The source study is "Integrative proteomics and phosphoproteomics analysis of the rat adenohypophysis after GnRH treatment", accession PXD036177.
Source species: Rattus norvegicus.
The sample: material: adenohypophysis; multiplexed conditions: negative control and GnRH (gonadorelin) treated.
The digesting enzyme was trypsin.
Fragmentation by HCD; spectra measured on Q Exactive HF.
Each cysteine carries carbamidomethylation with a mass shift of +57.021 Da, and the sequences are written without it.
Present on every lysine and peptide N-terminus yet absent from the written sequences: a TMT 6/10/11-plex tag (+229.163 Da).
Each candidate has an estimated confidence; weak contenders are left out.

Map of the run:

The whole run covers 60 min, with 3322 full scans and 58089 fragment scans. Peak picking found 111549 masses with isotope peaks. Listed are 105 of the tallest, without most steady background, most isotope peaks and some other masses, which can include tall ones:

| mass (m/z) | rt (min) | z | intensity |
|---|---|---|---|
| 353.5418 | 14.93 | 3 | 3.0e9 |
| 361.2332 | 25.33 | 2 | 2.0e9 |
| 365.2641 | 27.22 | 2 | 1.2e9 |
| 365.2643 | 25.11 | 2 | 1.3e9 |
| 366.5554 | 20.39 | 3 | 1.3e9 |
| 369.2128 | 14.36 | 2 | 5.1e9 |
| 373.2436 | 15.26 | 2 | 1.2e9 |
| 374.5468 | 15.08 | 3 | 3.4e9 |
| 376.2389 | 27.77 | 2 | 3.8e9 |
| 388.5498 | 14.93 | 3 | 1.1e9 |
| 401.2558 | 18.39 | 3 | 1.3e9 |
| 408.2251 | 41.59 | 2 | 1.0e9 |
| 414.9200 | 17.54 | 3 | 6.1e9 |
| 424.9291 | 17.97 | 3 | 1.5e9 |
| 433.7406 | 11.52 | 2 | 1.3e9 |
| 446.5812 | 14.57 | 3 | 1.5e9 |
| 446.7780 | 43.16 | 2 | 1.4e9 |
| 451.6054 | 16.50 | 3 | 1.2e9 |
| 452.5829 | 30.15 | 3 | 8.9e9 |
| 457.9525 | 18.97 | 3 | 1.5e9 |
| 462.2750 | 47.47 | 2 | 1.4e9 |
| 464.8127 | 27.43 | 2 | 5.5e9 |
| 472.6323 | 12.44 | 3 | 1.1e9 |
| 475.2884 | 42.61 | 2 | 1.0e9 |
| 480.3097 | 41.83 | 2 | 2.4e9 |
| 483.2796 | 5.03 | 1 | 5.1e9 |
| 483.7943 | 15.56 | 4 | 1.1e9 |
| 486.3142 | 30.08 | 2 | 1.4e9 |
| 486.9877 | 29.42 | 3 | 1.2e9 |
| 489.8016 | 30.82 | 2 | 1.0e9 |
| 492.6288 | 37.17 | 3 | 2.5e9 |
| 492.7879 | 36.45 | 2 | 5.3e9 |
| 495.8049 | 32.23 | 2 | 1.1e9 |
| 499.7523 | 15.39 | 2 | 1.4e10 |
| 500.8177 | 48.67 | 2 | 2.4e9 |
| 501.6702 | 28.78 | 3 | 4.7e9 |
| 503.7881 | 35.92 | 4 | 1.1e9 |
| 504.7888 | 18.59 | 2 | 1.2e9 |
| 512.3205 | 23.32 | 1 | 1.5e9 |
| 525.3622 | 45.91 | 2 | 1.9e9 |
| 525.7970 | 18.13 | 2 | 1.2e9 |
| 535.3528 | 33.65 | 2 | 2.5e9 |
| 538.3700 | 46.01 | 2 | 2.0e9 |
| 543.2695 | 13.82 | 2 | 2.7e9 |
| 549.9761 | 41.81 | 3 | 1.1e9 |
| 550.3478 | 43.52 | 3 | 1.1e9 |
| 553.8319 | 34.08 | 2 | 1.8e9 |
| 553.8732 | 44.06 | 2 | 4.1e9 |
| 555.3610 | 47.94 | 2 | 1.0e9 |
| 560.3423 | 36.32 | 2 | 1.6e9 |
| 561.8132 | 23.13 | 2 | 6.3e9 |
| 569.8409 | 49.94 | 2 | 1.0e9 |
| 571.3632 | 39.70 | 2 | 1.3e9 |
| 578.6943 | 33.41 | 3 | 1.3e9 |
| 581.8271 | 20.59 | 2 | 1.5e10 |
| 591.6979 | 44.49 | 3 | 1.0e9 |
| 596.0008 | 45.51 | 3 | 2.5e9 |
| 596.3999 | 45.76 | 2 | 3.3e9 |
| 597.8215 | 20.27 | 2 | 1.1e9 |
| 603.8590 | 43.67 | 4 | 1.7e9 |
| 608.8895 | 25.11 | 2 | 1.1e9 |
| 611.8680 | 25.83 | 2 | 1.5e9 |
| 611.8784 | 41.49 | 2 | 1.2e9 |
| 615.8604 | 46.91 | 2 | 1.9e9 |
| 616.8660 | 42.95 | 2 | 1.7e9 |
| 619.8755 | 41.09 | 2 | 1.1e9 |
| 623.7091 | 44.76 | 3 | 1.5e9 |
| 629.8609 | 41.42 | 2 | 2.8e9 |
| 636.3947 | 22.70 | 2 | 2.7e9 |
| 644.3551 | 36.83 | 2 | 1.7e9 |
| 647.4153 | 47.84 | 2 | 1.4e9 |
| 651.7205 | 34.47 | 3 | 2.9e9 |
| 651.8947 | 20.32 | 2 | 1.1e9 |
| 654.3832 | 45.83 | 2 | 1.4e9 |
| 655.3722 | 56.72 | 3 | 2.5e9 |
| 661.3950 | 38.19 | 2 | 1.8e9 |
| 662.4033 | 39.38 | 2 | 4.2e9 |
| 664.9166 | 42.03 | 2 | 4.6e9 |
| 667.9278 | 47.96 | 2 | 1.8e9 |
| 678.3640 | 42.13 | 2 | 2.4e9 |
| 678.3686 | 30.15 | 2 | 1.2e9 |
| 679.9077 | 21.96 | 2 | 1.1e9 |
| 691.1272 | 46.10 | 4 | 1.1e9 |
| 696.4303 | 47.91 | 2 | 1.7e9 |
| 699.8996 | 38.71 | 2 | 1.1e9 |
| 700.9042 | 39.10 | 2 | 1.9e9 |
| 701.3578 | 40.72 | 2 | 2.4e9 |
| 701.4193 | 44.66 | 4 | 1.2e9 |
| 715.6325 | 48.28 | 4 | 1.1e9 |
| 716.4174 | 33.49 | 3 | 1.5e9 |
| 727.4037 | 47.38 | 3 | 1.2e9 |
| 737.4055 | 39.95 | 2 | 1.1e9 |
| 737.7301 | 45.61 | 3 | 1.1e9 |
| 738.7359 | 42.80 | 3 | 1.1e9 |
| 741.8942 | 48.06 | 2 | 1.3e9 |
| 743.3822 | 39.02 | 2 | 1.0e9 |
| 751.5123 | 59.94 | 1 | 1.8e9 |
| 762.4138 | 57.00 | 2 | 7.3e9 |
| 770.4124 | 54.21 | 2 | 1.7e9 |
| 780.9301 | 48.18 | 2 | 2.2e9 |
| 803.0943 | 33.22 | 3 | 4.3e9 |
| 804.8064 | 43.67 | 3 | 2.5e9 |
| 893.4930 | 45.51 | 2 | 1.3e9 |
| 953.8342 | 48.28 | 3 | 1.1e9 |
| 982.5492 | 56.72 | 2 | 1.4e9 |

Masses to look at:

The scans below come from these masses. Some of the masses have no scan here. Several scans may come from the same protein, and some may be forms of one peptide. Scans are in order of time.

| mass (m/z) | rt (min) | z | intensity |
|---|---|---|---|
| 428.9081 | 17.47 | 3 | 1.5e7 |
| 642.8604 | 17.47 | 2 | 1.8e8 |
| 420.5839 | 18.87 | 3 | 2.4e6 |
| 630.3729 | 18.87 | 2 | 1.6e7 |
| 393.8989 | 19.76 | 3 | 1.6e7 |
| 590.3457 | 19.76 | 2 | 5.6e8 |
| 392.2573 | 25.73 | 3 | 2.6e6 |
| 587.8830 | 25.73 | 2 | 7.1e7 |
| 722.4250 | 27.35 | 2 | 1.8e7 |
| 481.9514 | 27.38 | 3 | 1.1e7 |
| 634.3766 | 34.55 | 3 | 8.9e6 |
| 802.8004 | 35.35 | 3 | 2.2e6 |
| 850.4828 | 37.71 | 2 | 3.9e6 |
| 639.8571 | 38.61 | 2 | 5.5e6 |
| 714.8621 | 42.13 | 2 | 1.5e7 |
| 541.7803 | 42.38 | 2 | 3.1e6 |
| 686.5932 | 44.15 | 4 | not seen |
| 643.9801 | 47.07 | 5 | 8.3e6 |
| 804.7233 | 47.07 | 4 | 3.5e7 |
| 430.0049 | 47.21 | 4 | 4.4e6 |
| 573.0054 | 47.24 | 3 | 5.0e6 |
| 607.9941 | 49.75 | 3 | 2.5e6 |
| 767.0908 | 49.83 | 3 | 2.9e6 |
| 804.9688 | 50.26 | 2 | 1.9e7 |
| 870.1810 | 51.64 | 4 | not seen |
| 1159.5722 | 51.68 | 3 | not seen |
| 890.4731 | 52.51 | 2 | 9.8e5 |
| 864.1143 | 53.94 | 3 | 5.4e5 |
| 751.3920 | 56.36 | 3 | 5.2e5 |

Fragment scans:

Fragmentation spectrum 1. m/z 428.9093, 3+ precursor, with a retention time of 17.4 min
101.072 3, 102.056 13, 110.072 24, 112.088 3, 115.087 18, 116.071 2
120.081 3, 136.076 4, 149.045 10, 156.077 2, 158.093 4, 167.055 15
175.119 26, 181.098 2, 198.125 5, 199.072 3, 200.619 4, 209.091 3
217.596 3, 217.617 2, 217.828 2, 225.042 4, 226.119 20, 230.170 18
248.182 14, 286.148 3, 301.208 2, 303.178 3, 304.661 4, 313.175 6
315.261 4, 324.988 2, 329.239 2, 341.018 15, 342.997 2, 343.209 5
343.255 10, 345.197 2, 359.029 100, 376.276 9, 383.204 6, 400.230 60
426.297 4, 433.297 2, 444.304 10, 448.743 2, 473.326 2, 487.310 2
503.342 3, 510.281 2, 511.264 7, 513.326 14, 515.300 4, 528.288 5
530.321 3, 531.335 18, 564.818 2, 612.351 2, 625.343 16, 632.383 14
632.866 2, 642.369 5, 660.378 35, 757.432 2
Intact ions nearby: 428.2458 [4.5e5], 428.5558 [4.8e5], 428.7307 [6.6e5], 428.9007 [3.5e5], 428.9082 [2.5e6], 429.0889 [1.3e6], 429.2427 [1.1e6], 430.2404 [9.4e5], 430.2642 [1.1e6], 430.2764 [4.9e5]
Rank 1: LTSEPQPQR
ID confidence: almost certain
Protein: Ras-related protein Rab-14 (Rab14, P61107)
What each peak is: 101.072: Imm-Q, 102.056: Imm-E, 112.088: Imm-R-NH3, 158.093: y1-NH3, 175.119: y1, 198.125: int. PQ-CO, 200.619: y3 2+, 226.119: int. PQ, 230.170: tag ion, 303.178: y2, 304.661: y5-NH3 2+, 313.175: y5 2+, 315.261: a1, 343.255: b1, 383.204: y3-NH3, 400.230: y3, 444.304: b2, 503.342: a3, 510.281: y4-H2O, 511.264: y4-NH3, 513.326: b3-H2O, 528.288: y4, 531.335: b3, 625.343: y5, 632.383: a4, 642.369: b4-H2O, 660.378: b4, 757.432: b5

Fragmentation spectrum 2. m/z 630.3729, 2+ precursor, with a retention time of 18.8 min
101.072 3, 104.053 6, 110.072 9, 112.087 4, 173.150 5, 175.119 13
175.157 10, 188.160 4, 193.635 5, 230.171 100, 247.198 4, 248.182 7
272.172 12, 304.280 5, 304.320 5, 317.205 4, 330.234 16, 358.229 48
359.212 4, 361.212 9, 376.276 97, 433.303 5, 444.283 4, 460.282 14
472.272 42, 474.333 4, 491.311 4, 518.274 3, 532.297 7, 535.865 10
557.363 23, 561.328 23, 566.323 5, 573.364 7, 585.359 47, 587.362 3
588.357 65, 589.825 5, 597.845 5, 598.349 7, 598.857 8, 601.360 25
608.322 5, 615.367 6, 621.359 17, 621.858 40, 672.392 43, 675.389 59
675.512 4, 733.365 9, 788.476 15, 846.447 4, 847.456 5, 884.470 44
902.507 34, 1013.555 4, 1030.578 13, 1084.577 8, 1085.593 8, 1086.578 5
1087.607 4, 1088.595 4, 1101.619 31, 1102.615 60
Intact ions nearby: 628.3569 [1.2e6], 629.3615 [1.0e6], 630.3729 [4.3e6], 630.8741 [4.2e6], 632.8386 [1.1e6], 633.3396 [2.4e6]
Rank 1: QNISPDK
ID confidence: almost certain
Protein: Cytoplasmic dynein 1 heavy chain 1 (Dync1h1, P38650)
What each peak is: 101.072: Imm-Q, 230.171: tag ion, 330.234: a1, 358.229: b1, 376.276: y1, 444.283: a2, 472.272: b2, 491.311: y2, 557.363: a3, 585.359: b3, 588.357: y3, 621.858: parent-NH3 2+, 672.392: b4, 675.389: y4, 788.476: y5, 884.470: b6, 902.507: y6

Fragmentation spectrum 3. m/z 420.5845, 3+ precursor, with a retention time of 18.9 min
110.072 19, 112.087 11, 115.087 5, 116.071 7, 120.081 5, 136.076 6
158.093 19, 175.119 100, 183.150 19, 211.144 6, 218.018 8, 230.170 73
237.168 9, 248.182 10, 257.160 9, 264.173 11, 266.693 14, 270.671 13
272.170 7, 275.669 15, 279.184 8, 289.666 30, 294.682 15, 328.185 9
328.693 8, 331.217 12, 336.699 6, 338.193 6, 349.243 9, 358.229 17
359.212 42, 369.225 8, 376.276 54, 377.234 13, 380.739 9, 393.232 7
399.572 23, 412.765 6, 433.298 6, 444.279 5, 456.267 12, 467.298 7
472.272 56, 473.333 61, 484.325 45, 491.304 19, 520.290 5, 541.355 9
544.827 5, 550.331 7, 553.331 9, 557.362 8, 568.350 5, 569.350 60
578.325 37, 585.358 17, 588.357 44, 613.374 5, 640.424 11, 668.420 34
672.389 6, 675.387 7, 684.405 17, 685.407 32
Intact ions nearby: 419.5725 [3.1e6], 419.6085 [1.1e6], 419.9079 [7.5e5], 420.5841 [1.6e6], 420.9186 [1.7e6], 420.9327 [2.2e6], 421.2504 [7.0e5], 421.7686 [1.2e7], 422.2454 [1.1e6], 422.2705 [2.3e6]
The same neutral mass as scan 2, in a different charge state and at about the same time. The peaks in common include scan 2's b1, b2, b3, b4, y1, y2, y3 and y4.
Rank 1: QNISPDK
ID confidence: almost certain
Protein: Cytoplasmic dynein 1 heavy chain 1 (Dync1h1, P38650)
What each peak is: 230.170: tag ion, 294.682: y3 2+, 358.229: b1, 376.276: y1, 444.279: a2, 472.272: b2, 491.304: y2, 557.362: a3, 585.358: b3, 588.357: y3, 672.389: b4, 675.387: y4

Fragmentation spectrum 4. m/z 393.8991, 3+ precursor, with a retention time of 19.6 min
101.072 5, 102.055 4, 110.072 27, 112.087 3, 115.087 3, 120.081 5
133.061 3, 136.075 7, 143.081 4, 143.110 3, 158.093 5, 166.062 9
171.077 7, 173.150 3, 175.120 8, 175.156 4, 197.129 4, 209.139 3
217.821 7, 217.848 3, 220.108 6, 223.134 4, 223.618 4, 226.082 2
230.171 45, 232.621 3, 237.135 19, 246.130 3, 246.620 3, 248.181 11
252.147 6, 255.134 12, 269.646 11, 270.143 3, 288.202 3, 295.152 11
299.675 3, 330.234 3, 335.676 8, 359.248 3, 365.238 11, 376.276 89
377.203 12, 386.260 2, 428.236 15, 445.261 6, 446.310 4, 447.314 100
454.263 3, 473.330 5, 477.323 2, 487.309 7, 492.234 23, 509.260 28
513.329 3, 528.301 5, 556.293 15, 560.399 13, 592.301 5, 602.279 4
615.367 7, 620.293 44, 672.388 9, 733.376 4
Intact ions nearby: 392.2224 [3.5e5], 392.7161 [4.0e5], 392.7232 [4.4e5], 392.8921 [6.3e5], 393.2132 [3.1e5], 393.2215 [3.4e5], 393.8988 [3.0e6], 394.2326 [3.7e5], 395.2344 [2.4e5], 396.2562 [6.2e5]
Rank 1: M(+15.99)DGALAK
ID confidence: almost certain
Protein: RCG60691 (rCG_60691, A6JJM0)
What each peak is: 230.171: tag ion, 359.248: y1-NH3, 376.276: y1, 377.203: b1, 428.236: b2-CH4SO, 447.314: y2, 492.234: b2, 556.293: b4-CH4SO, 560.399: y3, 592.301: a4, 602.279: b4-H2O, 620.293: b4, 733.376: b5

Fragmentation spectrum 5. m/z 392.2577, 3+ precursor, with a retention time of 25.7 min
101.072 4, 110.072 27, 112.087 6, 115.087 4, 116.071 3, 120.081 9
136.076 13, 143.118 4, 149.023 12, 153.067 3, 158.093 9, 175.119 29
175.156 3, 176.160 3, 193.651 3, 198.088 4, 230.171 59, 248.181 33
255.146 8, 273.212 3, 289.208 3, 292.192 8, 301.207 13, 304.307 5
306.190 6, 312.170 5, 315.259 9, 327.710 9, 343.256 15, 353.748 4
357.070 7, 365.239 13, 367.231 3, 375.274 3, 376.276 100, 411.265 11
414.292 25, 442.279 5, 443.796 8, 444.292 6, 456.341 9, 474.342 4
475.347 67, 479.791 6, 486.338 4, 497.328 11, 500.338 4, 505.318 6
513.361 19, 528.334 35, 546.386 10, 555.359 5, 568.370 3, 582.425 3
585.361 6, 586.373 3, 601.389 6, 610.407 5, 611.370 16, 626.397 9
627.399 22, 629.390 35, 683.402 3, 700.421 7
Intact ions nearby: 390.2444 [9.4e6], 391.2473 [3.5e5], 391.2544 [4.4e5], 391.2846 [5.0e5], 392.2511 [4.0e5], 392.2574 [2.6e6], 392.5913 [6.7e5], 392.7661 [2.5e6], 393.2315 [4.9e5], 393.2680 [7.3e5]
Rank 1: AINTAVK
ID confidence: almost certain
Protein: Cytoplasmic dynein 1 heavy chain 1 (Dync1h1, P38650)
What each peak is: 230.171: tag ion, 273.212: a1, 292.192: y6 3+, 301.207: b1, 376.276: y1, 414.292: b2, 475.347: y2, 500.338: a3, 528.334: b3, 546.386: y3, 601.389: a4, 611.370: b4-H2O, 629.390: b4, 683.402: b5-NH3, 700.421: b5

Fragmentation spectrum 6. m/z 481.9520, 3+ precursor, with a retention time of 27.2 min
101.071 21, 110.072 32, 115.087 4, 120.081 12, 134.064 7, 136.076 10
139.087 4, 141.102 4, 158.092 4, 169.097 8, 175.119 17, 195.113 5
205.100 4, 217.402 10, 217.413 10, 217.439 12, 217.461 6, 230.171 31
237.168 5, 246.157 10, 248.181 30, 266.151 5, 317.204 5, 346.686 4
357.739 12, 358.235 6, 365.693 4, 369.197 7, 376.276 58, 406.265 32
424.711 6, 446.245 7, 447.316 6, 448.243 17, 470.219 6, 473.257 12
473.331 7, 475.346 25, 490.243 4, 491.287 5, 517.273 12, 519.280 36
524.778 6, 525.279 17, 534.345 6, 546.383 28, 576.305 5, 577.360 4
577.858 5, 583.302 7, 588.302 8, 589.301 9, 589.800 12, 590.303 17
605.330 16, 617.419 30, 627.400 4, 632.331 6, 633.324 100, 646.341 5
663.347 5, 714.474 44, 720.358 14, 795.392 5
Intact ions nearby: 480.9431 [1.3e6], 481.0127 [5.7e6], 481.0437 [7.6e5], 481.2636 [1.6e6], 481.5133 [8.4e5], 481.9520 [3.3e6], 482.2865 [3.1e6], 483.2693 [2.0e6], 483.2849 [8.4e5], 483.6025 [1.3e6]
Rank 1: SMANPPAAVK
ID confidence: almost certain
Protein: Cytoplasmic dynein 1 heavy chain 1 (Dync1h1, P38650)
What each peak is: 141.102: int. PA-CO, 169.097: int. PA, 195.113: int. PP, 230.171: tag ion, 266.151: int. PPA, 317.204: b1, 357.739: y5 2+, 376.276: y1, 406.265: y6 2+, 448.243: b2, 475.346: y2, 491.287: a3, 519.280: b3, 546.383: y3, 605.330: a4, 617.419: y4, 633.324: b4, 714.474: y5

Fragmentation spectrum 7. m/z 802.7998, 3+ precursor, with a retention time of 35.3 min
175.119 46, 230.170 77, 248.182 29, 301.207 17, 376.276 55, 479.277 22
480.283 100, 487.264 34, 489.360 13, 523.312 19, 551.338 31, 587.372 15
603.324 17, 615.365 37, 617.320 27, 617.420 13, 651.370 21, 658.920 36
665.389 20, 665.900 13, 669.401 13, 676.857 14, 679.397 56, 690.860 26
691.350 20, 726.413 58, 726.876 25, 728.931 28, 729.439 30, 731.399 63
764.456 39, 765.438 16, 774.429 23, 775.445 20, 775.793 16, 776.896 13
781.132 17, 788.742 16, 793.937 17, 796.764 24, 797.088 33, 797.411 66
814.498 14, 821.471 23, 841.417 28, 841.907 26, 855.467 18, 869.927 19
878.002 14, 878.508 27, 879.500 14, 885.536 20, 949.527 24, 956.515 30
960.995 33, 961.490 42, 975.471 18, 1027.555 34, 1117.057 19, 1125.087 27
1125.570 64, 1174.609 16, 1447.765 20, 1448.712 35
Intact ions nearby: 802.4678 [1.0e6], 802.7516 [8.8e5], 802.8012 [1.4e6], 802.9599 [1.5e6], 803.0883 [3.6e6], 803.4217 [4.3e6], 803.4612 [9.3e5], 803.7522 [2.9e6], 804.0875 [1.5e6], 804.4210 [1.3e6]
Rank 1: KDSAIQQQVANLQM(+15.99)K as its M+1 isotope
ID confidence: almost certain
Protein: Cytoplasmic dynein 1 heavy chain 1 (Dync1h1, P38650)
What each peak is: 230.170: tag ion, 376.276: y1, 523.312: y2, 551.338: b6 2+, 587.372: y3-CH4SO, 615.365: b7 2+, 651.370: y3, 679.397: b8 2+, 728.931: b9 2+, 729.439: b9 2+ isotope, 764.456: y4, 781.132: parent-CH4SO 3+, 814.498: y5-CH4SO, 821.471: b11 2+, 885.536: y6-CH4SO, 949.527: y6

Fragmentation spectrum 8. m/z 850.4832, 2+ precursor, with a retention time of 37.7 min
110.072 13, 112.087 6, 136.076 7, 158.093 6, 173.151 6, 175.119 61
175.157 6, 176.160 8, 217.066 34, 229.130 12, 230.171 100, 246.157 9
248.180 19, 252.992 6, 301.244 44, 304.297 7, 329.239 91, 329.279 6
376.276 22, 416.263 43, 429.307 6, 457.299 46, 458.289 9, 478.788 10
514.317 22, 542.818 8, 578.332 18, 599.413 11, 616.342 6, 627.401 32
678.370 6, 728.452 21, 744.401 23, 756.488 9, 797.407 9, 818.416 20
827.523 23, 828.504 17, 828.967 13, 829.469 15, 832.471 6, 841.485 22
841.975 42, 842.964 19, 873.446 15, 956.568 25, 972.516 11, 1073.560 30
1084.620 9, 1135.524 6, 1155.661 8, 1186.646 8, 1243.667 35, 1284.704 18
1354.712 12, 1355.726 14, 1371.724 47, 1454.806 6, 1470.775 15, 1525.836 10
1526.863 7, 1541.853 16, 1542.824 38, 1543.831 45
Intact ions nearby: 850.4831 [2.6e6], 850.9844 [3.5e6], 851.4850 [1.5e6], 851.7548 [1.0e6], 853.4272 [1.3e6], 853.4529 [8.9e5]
Rank 1: VQGLTVEQAEAVAR
ID confidence: almost certain
Protein: Cytoplasmic dynein 1 heavy chain 1 (Dync1h1, P38650)
What each peak is: 112.087: Imm-R-NH3, 158.093: y1-NH3, 175.119: y1, 229.130: y2-NH3, 230.171: tag ion, 246.157: y2, 301.244: a1, 329.239: b1, 416.263: y4, 429.307: a2, 457.299: b2, 514.317: b3, 599.413: a4, 616.342: y6, 627.401: b4, 728.452: b5, 744.401: y7, 827.523: b6, 841.485: parent-H2O 2+, 841.975: parent-NH3 2+, 873.446: y8, 956.568: b7, 972.516: y9, 1073.560: y10, 1084.620: b8, 1155.661: b9, 1186.646: y11, 1243.667: y12, 1284.704: b10, 1371.724: y13, 1454.806: b12, 1525.836: b13

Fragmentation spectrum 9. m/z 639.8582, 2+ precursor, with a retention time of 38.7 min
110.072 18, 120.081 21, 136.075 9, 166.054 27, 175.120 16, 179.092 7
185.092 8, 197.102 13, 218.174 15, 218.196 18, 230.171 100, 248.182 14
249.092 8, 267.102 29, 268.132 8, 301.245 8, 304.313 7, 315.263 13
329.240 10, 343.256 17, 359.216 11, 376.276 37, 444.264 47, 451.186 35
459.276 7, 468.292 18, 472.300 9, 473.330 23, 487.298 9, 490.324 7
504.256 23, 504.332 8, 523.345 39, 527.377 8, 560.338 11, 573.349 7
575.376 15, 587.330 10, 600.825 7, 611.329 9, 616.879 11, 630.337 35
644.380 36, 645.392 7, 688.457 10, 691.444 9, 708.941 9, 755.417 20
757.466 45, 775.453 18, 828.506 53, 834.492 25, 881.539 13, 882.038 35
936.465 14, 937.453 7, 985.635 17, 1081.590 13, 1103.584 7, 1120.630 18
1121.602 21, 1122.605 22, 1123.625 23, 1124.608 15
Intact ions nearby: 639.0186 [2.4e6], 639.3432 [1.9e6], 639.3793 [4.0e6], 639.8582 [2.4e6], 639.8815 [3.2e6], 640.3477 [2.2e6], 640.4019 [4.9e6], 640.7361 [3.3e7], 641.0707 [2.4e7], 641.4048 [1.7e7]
Rank 1: IFGLDQNSR
ID confidence: less likely
Protein: Nibrin (Nbn, Q9JIL9), if the peptide is right
What each peak is: 120.081: Imm-F, 175.120: y1, 230.171: tag ion, 315.263: a1, 343.256: b1, 490.324: b2, 504.256: y4, 775.453: b5, 936.465: y8

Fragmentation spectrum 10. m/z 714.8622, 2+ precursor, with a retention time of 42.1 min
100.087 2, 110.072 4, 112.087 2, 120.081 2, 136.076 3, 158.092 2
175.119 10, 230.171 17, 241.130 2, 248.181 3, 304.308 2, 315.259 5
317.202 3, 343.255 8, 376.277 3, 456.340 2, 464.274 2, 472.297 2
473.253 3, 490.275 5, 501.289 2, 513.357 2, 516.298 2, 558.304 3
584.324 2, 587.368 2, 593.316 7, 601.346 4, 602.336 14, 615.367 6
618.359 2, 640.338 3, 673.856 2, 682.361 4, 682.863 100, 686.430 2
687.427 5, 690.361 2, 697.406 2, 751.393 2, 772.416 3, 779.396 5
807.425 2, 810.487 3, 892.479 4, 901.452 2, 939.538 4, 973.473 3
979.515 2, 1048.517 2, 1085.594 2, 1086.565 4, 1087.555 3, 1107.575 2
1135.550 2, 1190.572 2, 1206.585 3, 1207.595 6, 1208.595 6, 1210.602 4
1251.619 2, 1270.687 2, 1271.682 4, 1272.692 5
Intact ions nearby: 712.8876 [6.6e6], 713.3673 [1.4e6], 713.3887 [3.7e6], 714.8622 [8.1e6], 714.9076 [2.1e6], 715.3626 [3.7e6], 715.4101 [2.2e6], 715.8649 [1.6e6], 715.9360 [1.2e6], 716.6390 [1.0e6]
Rank 1: SFEWLSQM(+15.99)R
ID confidence: highly likely
Protein: Cytoplasmic dynein 1 heavy chain 1 (Dync1h1, P38650)
What each peak is: 112.087: Imm-R-NH3, 120.081: Imm-F, 158.092: y1-NH3, 175.119: y1, 230.171: tag ion, 317.202: b1, 464.274: b2, 593.316: b3, 682.863: parent-CH4SO 2+, 772.416: y6-CH4SO, 779.396: b4, 892.479: b5, 901.452: y7-CH4SO, 979.515: b6, 1107.575: b7

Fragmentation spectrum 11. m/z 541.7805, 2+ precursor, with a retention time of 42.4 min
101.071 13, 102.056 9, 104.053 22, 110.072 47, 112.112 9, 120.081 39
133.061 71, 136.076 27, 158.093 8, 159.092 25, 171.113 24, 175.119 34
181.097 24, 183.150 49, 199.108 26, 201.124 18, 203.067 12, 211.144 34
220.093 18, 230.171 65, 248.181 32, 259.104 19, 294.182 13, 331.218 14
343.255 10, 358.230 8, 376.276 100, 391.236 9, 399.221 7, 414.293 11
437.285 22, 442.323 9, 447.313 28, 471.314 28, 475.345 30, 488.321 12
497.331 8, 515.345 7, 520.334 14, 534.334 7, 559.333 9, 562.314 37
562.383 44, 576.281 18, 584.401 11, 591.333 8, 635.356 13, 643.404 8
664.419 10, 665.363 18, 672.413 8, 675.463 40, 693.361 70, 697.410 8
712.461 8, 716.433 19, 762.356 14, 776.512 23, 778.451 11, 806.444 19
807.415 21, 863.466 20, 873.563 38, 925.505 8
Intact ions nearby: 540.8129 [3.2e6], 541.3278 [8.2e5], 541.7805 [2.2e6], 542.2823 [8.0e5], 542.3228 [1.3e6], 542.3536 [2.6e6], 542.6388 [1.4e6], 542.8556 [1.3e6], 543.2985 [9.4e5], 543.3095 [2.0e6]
Rank 1: FGQMLGSN
ID confidence: almost certain
Protein: Cytoplasmic dynein 1 heavy chain 1 (Dync1h1, P38650)
What each peak is: 101.071: Imm-Q, 104.053: Imm-M, 120.081: Imm-F, 133.061: y1, 203.067: y2-NH3, 220.093: y2, 230.171: tag ion, 259.104: y3-H2O, 562.314: b3, 665.363: a4, 693.361: b4, 778.451: a5, 806.444: b5, 863.466: b6

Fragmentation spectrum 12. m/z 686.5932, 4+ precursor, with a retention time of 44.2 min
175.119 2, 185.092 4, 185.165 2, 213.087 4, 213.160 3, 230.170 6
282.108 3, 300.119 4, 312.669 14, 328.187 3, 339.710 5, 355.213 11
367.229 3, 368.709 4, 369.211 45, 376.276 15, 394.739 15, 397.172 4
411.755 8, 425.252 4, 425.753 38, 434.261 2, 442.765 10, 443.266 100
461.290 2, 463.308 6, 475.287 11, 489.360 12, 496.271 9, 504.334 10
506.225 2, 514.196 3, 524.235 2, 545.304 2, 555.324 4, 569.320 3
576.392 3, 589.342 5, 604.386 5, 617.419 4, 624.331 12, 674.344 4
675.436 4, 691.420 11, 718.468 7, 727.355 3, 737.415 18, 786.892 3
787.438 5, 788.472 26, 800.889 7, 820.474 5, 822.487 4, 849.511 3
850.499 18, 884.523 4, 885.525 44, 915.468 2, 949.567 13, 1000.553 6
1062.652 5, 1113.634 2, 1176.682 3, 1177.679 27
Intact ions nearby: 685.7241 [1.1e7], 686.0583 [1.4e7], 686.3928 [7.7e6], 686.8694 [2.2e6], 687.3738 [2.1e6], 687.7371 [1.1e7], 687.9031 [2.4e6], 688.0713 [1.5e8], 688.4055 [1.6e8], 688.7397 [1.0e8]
Rank 1: NVAQYNANHPDFPMQIEQLER
ID confidence: highly likely
Protein: Cytoplasmic dynein 1 heavy chain 1 (Dync1h1, P38650)
What each peak is: 175.119: y1, 230.170: tag ion, 545.304: y4, 674.344: y5, 727.355: b11 2+, 787.438: y6, 800.889: b12 2+

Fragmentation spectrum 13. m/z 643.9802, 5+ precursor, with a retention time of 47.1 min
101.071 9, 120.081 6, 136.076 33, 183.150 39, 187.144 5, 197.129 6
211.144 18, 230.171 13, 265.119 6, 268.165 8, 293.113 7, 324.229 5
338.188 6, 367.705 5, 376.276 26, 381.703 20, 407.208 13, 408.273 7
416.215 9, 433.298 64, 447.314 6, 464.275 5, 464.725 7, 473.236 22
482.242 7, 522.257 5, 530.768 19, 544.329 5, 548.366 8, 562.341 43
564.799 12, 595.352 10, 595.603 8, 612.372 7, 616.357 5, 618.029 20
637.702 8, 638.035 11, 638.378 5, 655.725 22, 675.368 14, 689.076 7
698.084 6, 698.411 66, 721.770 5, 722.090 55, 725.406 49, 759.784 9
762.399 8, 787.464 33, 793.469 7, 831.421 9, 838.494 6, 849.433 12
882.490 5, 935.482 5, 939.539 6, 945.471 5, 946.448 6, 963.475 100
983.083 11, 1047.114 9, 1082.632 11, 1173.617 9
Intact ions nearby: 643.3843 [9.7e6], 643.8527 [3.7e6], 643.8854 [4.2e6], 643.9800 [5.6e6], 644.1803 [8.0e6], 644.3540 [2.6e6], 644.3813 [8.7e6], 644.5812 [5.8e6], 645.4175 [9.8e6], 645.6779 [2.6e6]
Rank 1: TKPVTGNLRPEEALQALTIYEGK
ID confidence: highly likely
Protein: Cytoplasmic dynein 1 heavy chain 1 (Dync1h1, P38650)
What each peak is: 101.071: Imm-Q, 136.076: Imm-Y, 197.129: int. PV, 230.171: tag ion, 265.119: int. YE-CO, 293.113: int. YE, 376.276: y1, 433.298: y2, 544.329: y3-H2O, 562.341: y3, 618.029: b13 3+, 655.725: b14 3+, 698.411: b15 3+, 722.090: b16 3+, 725.406: y4, 759.784: b17 3+, 793.469: b18 3+, 838.494: y5, 939.539: y6, 983.083: b14 2+, 1047.114: b15 2+, 1082.632: b16 2+

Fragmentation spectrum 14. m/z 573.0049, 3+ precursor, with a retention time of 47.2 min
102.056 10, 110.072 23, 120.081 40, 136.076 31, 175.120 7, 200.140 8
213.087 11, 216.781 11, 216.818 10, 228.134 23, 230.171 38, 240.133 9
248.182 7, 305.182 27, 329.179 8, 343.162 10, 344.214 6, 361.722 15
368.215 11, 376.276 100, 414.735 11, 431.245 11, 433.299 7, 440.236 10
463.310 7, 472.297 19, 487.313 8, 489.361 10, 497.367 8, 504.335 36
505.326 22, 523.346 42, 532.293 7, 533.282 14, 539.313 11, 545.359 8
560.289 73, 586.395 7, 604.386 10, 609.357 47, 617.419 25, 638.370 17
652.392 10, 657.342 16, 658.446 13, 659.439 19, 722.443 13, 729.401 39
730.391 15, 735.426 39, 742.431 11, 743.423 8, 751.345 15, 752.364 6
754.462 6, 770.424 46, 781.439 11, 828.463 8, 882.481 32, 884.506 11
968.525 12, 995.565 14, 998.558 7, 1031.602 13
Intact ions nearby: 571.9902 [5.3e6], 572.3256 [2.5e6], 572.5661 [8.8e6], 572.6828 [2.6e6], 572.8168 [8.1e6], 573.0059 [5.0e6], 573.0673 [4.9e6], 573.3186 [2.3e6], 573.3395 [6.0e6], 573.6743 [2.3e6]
Rank 1: LEHLITELVHQR
ID confidence: almost certain
Protein: Cytoplasmic dynein 1 heavy chain 1 (Dync1h1, P38650)
What each peak is: 102.056: Imm-E, 110.072: Imm-H, 175.120: y1, 230.171: tag ion, 305.182: b3 2+, 361.722: b4 2+, 440.236: y3, 472.297: b2, 539.313: y4, 609.357: b3, 652.392: y5, 722.443: b4, 781.439: y6, 882.481: y7, 995.565: y8
Likely interfering peptide: NSEPLINLDVNNPDFK, 4+, precursor 572.57. Ions: 376.276: y1, 431.245: b2, 523.346: y2, 560.289: b3, 638.370: y3, 657.342: b4, 735.426: y4, 770.424: b5

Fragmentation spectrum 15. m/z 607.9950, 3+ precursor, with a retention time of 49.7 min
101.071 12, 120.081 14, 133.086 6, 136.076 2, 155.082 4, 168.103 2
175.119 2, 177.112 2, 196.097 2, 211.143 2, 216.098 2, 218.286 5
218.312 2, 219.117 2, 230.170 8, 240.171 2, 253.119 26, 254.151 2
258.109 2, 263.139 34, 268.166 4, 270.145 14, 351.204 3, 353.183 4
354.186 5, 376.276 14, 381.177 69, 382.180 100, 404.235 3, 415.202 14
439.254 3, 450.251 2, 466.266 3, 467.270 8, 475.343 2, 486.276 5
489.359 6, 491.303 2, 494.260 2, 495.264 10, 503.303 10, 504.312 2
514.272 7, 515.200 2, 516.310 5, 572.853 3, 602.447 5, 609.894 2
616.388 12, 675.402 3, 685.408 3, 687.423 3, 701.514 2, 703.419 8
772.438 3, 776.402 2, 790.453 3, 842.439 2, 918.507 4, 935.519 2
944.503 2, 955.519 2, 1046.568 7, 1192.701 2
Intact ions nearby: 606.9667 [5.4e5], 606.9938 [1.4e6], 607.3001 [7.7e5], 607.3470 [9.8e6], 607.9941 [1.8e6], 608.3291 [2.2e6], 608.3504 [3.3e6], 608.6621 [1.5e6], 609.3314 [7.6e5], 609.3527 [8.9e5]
Rank 1: SSVLSSQQP(+15.99)GLMVPF
ID confidence: more likely than not
Competing matches: SSVLSSQQPGLM(+15.99)VPF (less likely)
Protein: SEC24 homolog A, COPII coat complex component (Sec24a, D3ZZA8)
What each peak is (top candidate): 101.071: Imm-Q, 120.081: Imm-F, 230.170: tag ion, 263.139: y2, 404.235: b2, 415.202: int. P(+15.99)GLM, 503.303: b3, 514.272: int. P(+15.99)GLMV, 616.388: b4, 685.408: b5-H2O, 703.419: b5, 772.438: b6-H2O, 776.402: y7, 790.453: b6, 918.507: b7, 1046.568: b8

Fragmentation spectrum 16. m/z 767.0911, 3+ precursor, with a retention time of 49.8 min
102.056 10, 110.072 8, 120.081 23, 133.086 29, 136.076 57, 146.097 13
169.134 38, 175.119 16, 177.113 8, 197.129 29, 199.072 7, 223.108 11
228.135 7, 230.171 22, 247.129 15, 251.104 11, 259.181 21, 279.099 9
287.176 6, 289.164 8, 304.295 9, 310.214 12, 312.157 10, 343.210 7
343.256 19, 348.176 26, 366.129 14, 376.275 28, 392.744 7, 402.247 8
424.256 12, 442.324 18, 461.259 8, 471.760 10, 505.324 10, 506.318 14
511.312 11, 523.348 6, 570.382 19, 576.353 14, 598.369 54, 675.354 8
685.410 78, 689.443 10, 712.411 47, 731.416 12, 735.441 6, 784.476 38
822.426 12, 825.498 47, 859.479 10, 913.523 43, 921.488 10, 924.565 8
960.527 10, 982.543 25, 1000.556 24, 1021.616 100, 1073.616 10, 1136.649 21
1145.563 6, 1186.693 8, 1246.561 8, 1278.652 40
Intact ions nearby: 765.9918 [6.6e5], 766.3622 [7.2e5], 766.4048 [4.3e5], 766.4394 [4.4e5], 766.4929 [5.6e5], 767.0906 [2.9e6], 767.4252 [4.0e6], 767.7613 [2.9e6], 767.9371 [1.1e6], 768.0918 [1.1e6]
Rank 1: LVQDVESYDPVLNPVLNR
ID confidence: almost certain
Protein: Cytoplasmic dynein 1 heavy chain 1 (Dync1h1, P38650)
What each peak is: 102.056: Imm-E, 136.076: Imm-Y, 169.134: int. PV-CO, 175.119: y1, 197.129: int. PV, 223.108: int. SY-CO, 228.135: int. VQ, 230.171: tag ion, 251.104: int. SY, 279.099: int. YD, 289.164: y2, 310.214: int. PVL, 312.157: int. DPV, 343.256: b1, 366.129: int. SYD, 402.247: y3, 424.256: int. PVLN, 442.324: b2, 511.312: y9 2+, 570.382: b3, 598.369: y5, 685.410: b4, 712.411: y6, 784.476: b5, 825.498: y7, 913.523: b6, 924.565: y8, 982.543: b7-H2O, 1000.556: b7, 1021.616: y9, 1136.649: y10, 1278.652: b9

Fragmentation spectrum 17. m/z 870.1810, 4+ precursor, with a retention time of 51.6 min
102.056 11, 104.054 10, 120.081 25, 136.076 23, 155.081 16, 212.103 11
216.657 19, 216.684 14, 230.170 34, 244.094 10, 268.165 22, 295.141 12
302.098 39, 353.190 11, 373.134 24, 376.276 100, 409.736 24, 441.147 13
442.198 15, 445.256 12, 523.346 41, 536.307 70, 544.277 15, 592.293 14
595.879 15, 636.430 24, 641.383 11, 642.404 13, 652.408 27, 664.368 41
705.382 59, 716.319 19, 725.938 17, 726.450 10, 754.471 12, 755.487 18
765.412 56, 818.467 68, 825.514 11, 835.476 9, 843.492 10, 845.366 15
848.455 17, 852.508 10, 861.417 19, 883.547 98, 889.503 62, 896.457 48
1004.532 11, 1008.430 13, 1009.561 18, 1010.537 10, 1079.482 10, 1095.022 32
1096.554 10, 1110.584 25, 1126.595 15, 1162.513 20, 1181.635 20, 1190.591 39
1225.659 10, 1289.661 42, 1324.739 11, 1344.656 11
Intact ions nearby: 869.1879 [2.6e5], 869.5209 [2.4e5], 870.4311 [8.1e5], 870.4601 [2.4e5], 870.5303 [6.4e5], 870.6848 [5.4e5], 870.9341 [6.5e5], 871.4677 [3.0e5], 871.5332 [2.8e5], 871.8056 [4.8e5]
Rank 1: M(+15.99)NTLLAN(+0.98)GEVPGLFEGDEYATLMTQCK
ID confidence: almost certain
Protein: Cytoplasmic dynein 1 heavy chain 1 (Dync1h1, P38650)
What each peak is: 102.056: Imm-E, 104.054: Imm-M, 120.081: Imm-F, 136.076: Imm-Y, 155.081: int. PG, 230.170: tag ion, 244.094: int. AN(+0.98)G, 268.165: int. PGL, 302.098: int. N(+0.98)GE, 373.134: int. AN(+0.98)GE, 376.276: y1, 536.307: y2, 544.277: int. PGLFE, 592.293: b3, 641.383: b4-CH4SO, 664.368: y3, 705.382: b4, 754.471: b5-CH4SO, 765.412: y4, 818.467: b5, 889.503: b6, 896.457: y5, 1004.532: b7, 1095.022: y17 2+, 1110.584: y7, 1126.595: b9-CH4SO, 1181.635: y8, 1190.591: b9, 1225.659: b10-CH4SO, 1289.661: b10

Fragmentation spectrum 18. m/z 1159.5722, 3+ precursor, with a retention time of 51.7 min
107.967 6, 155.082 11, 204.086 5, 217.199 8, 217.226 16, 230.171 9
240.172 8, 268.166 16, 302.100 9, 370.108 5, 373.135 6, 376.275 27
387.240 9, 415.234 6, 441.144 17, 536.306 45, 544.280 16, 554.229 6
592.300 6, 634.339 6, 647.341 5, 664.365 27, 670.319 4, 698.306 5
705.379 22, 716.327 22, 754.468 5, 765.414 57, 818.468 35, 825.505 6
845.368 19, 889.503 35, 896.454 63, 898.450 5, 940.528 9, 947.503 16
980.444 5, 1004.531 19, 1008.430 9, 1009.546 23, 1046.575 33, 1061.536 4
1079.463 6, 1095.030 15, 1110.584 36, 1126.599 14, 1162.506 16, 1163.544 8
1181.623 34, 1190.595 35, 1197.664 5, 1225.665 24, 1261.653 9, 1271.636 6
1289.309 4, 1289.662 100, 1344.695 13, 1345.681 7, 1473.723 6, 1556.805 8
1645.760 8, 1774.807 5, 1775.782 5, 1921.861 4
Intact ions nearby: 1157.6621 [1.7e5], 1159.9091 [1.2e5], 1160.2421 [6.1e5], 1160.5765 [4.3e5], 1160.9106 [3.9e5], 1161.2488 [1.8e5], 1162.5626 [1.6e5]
Relative to scan 17, the neutral mass is about 1.00 Da lighter. Shared peaks include scan 17's y1, y2, y3, y4, y5, y7, y8 and y17 2+.
Rank 1: M(+15.99)NTLLANGEVPGLFEGDEYATLMTQCK
ID confidence: highly likely
Protein: Cytoplasmic dynein 1 heavy chain 1 (Dync1h1, P38650)
What each peak is: 155.082: int. PG, 230.171: tag ion, 268.166: int. PGL, 302.100: int. EGD, 376.275: y1, 415.234: int. PGLF, 536.306: y2, 544.280: int. PGLFE, 592.300: b3, 647.341: y3-NH3, 664.365: y3, 705.379: b4, 754.468: b5-CH4SO, 765.414: y4, 818.468: b5, 825.505: b6-CH4SO, 889.503: b6, 896.454: y5, 1009.546: y6, 1095.030: y17 2+, 1110.584: y7, 1181.623: y8, 1271.636: b10-NH3, 1344.695: y9, 1473.723: y10, 1645.760: y12, 1774.807: y13, 1921.861: y14

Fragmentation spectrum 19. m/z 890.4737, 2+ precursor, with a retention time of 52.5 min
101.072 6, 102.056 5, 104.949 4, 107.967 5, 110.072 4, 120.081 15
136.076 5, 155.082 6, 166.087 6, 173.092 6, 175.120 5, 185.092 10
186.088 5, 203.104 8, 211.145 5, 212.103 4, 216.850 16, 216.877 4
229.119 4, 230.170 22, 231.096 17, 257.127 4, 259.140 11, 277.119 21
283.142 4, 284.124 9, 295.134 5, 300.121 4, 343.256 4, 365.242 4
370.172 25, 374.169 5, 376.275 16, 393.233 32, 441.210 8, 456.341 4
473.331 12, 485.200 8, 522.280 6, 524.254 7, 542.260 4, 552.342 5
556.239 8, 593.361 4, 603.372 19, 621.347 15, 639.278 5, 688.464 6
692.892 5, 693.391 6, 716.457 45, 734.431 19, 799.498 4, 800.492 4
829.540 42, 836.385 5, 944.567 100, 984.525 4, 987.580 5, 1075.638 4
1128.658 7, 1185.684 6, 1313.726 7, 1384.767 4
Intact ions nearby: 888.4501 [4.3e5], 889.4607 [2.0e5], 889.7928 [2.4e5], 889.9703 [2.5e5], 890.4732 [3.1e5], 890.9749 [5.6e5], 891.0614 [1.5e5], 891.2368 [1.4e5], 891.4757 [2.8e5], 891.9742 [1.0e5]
Rank 1: YPLIIDPSGQATEF
ID confidence: almost certain
Protein: Cytoplasmic dynein 1 heavy chain 1 (Dync1h1, P38650)
What each peak is: 101.072: Imm-Q, 102.056: Imm-E, 120.081: Imm-F, 136.076: Imm-Y, 155.082: int. AT-H2O, 166.087: y1, 173.092: int. AT, 185.092: int. PS, 186.088: int. GQ, 211.145: int. PL, 229.119: int. ID, 230.170: tag ion, 257.127: int. GQA, 277.119: y2-H2O, 295.134: y2, 300.121: int. DPS, 365.242: a1, 370.172: int. PSGQ, 393.233: b1, 441.210: int. PSGQA, 542.260: int. PSGQAT, 552.342: int. PLIID, 603.372: b3, 688.464: a4, 716.457: b4, 829.540: b5, 836.385: y8, 944.567: b6, 1128.658: b8, 1185.684: b9, 1313.726: b10, 1384.767: b11

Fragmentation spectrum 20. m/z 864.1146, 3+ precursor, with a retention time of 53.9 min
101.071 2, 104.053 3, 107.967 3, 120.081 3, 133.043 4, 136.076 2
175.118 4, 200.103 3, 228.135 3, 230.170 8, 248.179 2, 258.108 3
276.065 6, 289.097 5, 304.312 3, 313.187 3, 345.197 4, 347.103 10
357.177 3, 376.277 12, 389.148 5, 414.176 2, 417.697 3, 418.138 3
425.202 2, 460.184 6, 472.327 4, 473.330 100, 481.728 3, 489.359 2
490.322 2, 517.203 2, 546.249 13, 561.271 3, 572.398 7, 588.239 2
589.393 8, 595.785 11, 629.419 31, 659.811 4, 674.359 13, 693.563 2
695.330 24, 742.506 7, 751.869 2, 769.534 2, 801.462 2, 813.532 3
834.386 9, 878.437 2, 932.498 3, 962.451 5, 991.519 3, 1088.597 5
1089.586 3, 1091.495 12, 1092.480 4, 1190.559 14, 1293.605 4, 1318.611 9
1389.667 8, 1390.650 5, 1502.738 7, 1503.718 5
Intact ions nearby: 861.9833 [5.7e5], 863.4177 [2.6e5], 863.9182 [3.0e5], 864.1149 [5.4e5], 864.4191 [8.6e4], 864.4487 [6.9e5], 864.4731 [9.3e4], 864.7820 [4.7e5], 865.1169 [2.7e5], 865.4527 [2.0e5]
Rank 1: N(+0.98)SEICQEVQAICDALGVPK
ID confidence: almost certain
Protein: Family with sequence similarity 98, member B (Fam98b, D4AE02)
What each peak is: 101.071: Imm-Q, 133.043: Imm-C(cam), 200.103: int. QA, 228.135: int. VQ, 230.170: tag ion, 258.108: int. QE, 276.065: int. CD, 289.097: int. CQ, 313.187: int. QAI, 345.197: b1, 347.103: int. CDA, 357.177: int. QEV, 376.277: y1, 389.148: int. ICD, 418.138: int. CQE, 460.184: int. AICD, 473.330: y2, 561.271: b3, 572.398: y3, 629.419: y4, 674.359: b4, 742.506: y5, 813.532: y6, 834.386: b5, 962.451: b6, 1088.597: y8, 1091.495: b7, 1190.559: b8, 1318.611: b9, 1389.667: b10, 1502.738: b11

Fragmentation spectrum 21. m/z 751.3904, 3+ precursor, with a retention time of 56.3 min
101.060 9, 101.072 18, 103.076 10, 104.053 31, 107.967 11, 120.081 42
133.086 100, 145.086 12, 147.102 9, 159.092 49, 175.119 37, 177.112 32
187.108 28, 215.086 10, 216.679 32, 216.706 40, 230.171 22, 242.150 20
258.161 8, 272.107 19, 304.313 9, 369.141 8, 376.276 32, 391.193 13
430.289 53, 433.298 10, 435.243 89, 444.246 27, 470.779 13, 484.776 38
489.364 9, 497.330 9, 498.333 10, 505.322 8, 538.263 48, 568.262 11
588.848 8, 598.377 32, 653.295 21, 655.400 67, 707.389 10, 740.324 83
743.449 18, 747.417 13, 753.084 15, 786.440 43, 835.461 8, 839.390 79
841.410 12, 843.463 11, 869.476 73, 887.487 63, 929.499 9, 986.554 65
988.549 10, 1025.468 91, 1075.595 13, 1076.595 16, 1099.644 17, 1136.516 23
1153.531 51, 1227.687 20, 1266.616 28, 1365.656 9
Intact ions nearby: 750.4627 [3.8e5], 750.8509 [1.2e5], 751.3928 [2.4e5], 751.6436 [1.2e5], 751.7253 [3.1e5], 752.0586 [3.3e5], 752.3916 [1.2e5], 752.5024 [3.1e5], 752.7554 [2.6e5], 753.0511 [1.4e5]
Rank 1: TVPAGMTVIQWVSDFSER
ID confidence: almost certain
Protein: Cytoplasmic dynein 1 heavy chain 1 (Dync1h1, P38650)
What each peak is: 101.072: Imm-Q, 104.053: Imm-M, 120.081: Imm-F, 159.092: Imm-W, 175.119: y1, 187.108: int. VS, 230.171: tag ion, 242.150: int. IQ, 391.193: y3, 430.289: b2, 538.263: y4, 568.262: y9-H2O 2+, 598.377: b4, 653.295: y5, 655.400: b5, 740.324: y6, 786.440: b6, 839.390: y7, 869.476: b7-H2O, 887.487: b7, 986.554: b8, 1025.468: y8, 1099.644: b9, 1136.516: y9-NH3, 1153.531: y9, 1227.687: b10, 1266.616: y10

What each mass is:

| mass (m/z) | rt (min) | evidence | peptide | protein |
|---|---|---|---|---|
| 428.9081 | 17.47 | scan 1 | LTSEPQPQR | Rab14 |
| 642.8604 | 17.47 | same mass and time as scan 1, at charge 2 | LTSEPQPQR | Rab14 |
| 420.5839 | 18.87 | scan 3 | QNISPDK | Dync1h1 |
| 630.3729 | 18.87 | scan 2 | QNISPDK | Dync1h1 |
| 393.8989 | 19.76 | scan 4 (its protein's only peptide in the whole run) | M(+15.99)DGALAK | RCG60691 (A6JJM0) (rests on one peptide) |
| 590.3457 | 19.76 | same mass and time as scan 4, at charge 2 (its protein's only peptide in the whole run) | M(+15.99)DGALAK | RCG60691 (A6JJM0) (rests on one peptide) |
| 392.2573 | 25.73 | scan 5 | AINTAVK | Dync1h1 |
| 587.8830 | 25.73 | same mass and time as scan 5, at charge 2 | AINTAVK | Dync1h1 |
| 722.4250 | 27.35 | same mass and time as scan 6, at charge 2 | SMANPPAAVK | Dync1h1 |
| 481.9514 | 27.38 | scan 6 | SMANPPAAVK | Dync1h1 |
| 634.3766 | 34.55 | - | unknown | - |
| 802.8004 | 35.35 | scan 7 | KDSAIQQQVANLQM(+15.99)K as its M+1 isotope | Dync1h1 |
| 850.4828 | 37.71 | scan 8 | VQGLTVEQAEAVAR | Dync1h1 |
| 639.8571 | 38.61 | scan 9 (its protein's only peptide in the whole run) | IFGLDQNSR (only a guess) | Nbn, if the peptide is right (rests on one peptide) |
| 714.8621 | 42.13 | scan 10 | SFEWLSQM(+15.99)R | Dync1h1 |
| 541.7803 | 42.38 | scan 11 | FGQMLGSN | Dync1h1 |
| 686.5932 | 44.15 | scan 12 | NVAQYNANHPDFPMQIEQLER | Dync1h1 |
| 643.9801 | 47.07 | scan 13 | TKPVTGNLRPEEALQALTIYEGK | Dync1h1 |
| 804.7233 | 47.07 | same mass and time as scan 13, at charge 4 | TKPVTGNLRPEEALQALTIYEGK | Dync1h1 |
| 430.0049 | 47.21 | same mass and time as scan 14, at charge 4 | LEHLITELVHQR | Dync1h1 |
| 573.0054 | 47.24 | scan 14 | LEHLITELVHQR | Dync1h1 |
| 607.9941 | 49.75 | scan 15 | SSVLSSQQP(+15.99)GLMVPF (site uncertain) | Sec24a |
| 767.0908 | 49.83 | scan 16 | LVQDVESYDPVLNPVLNR | Dync1h1 |
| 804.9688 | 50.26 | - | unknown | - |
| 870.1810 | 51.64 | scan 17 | M(+15.99)NTLLAN(+0.98)GEVPGLFEGDEYATLMTQCK | Dync1h1 |
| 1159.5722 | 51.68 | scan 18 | M(+15.99)NTLLANGEVPGLFEGDEYATLMTQCK | Dync1h1 |
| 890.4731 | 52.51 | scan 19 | YPLIIDPSGQATEF | Dync1h1 |
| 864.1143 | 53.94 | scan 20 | N(+0.98)SEICQEVQAICDALGVPK | Fam98b |
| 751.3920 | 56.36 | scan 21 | TVPAGMTVIQWVSDFSER | Dync1h1 |

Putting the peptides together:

- Scans 2, 3, 5, 6, 7, 8, 10, 11, 12, 13, 14, 16, 17, 18, 19 and 21: 14 peptides of Cytoplasmic dynein 1 heavy chain 1 (Dync1h1, P38650). These scans cover residues 1129-1136, 1226-1240, 1262-1284, 1806-1817, 1833-1841, 2466-2486, 3006-3032, 3307-3316, 3584-3597, 3632-3649, 3922-3935, 4081-4087, 4229-4235 and 4466-4483 of its 4644 residues.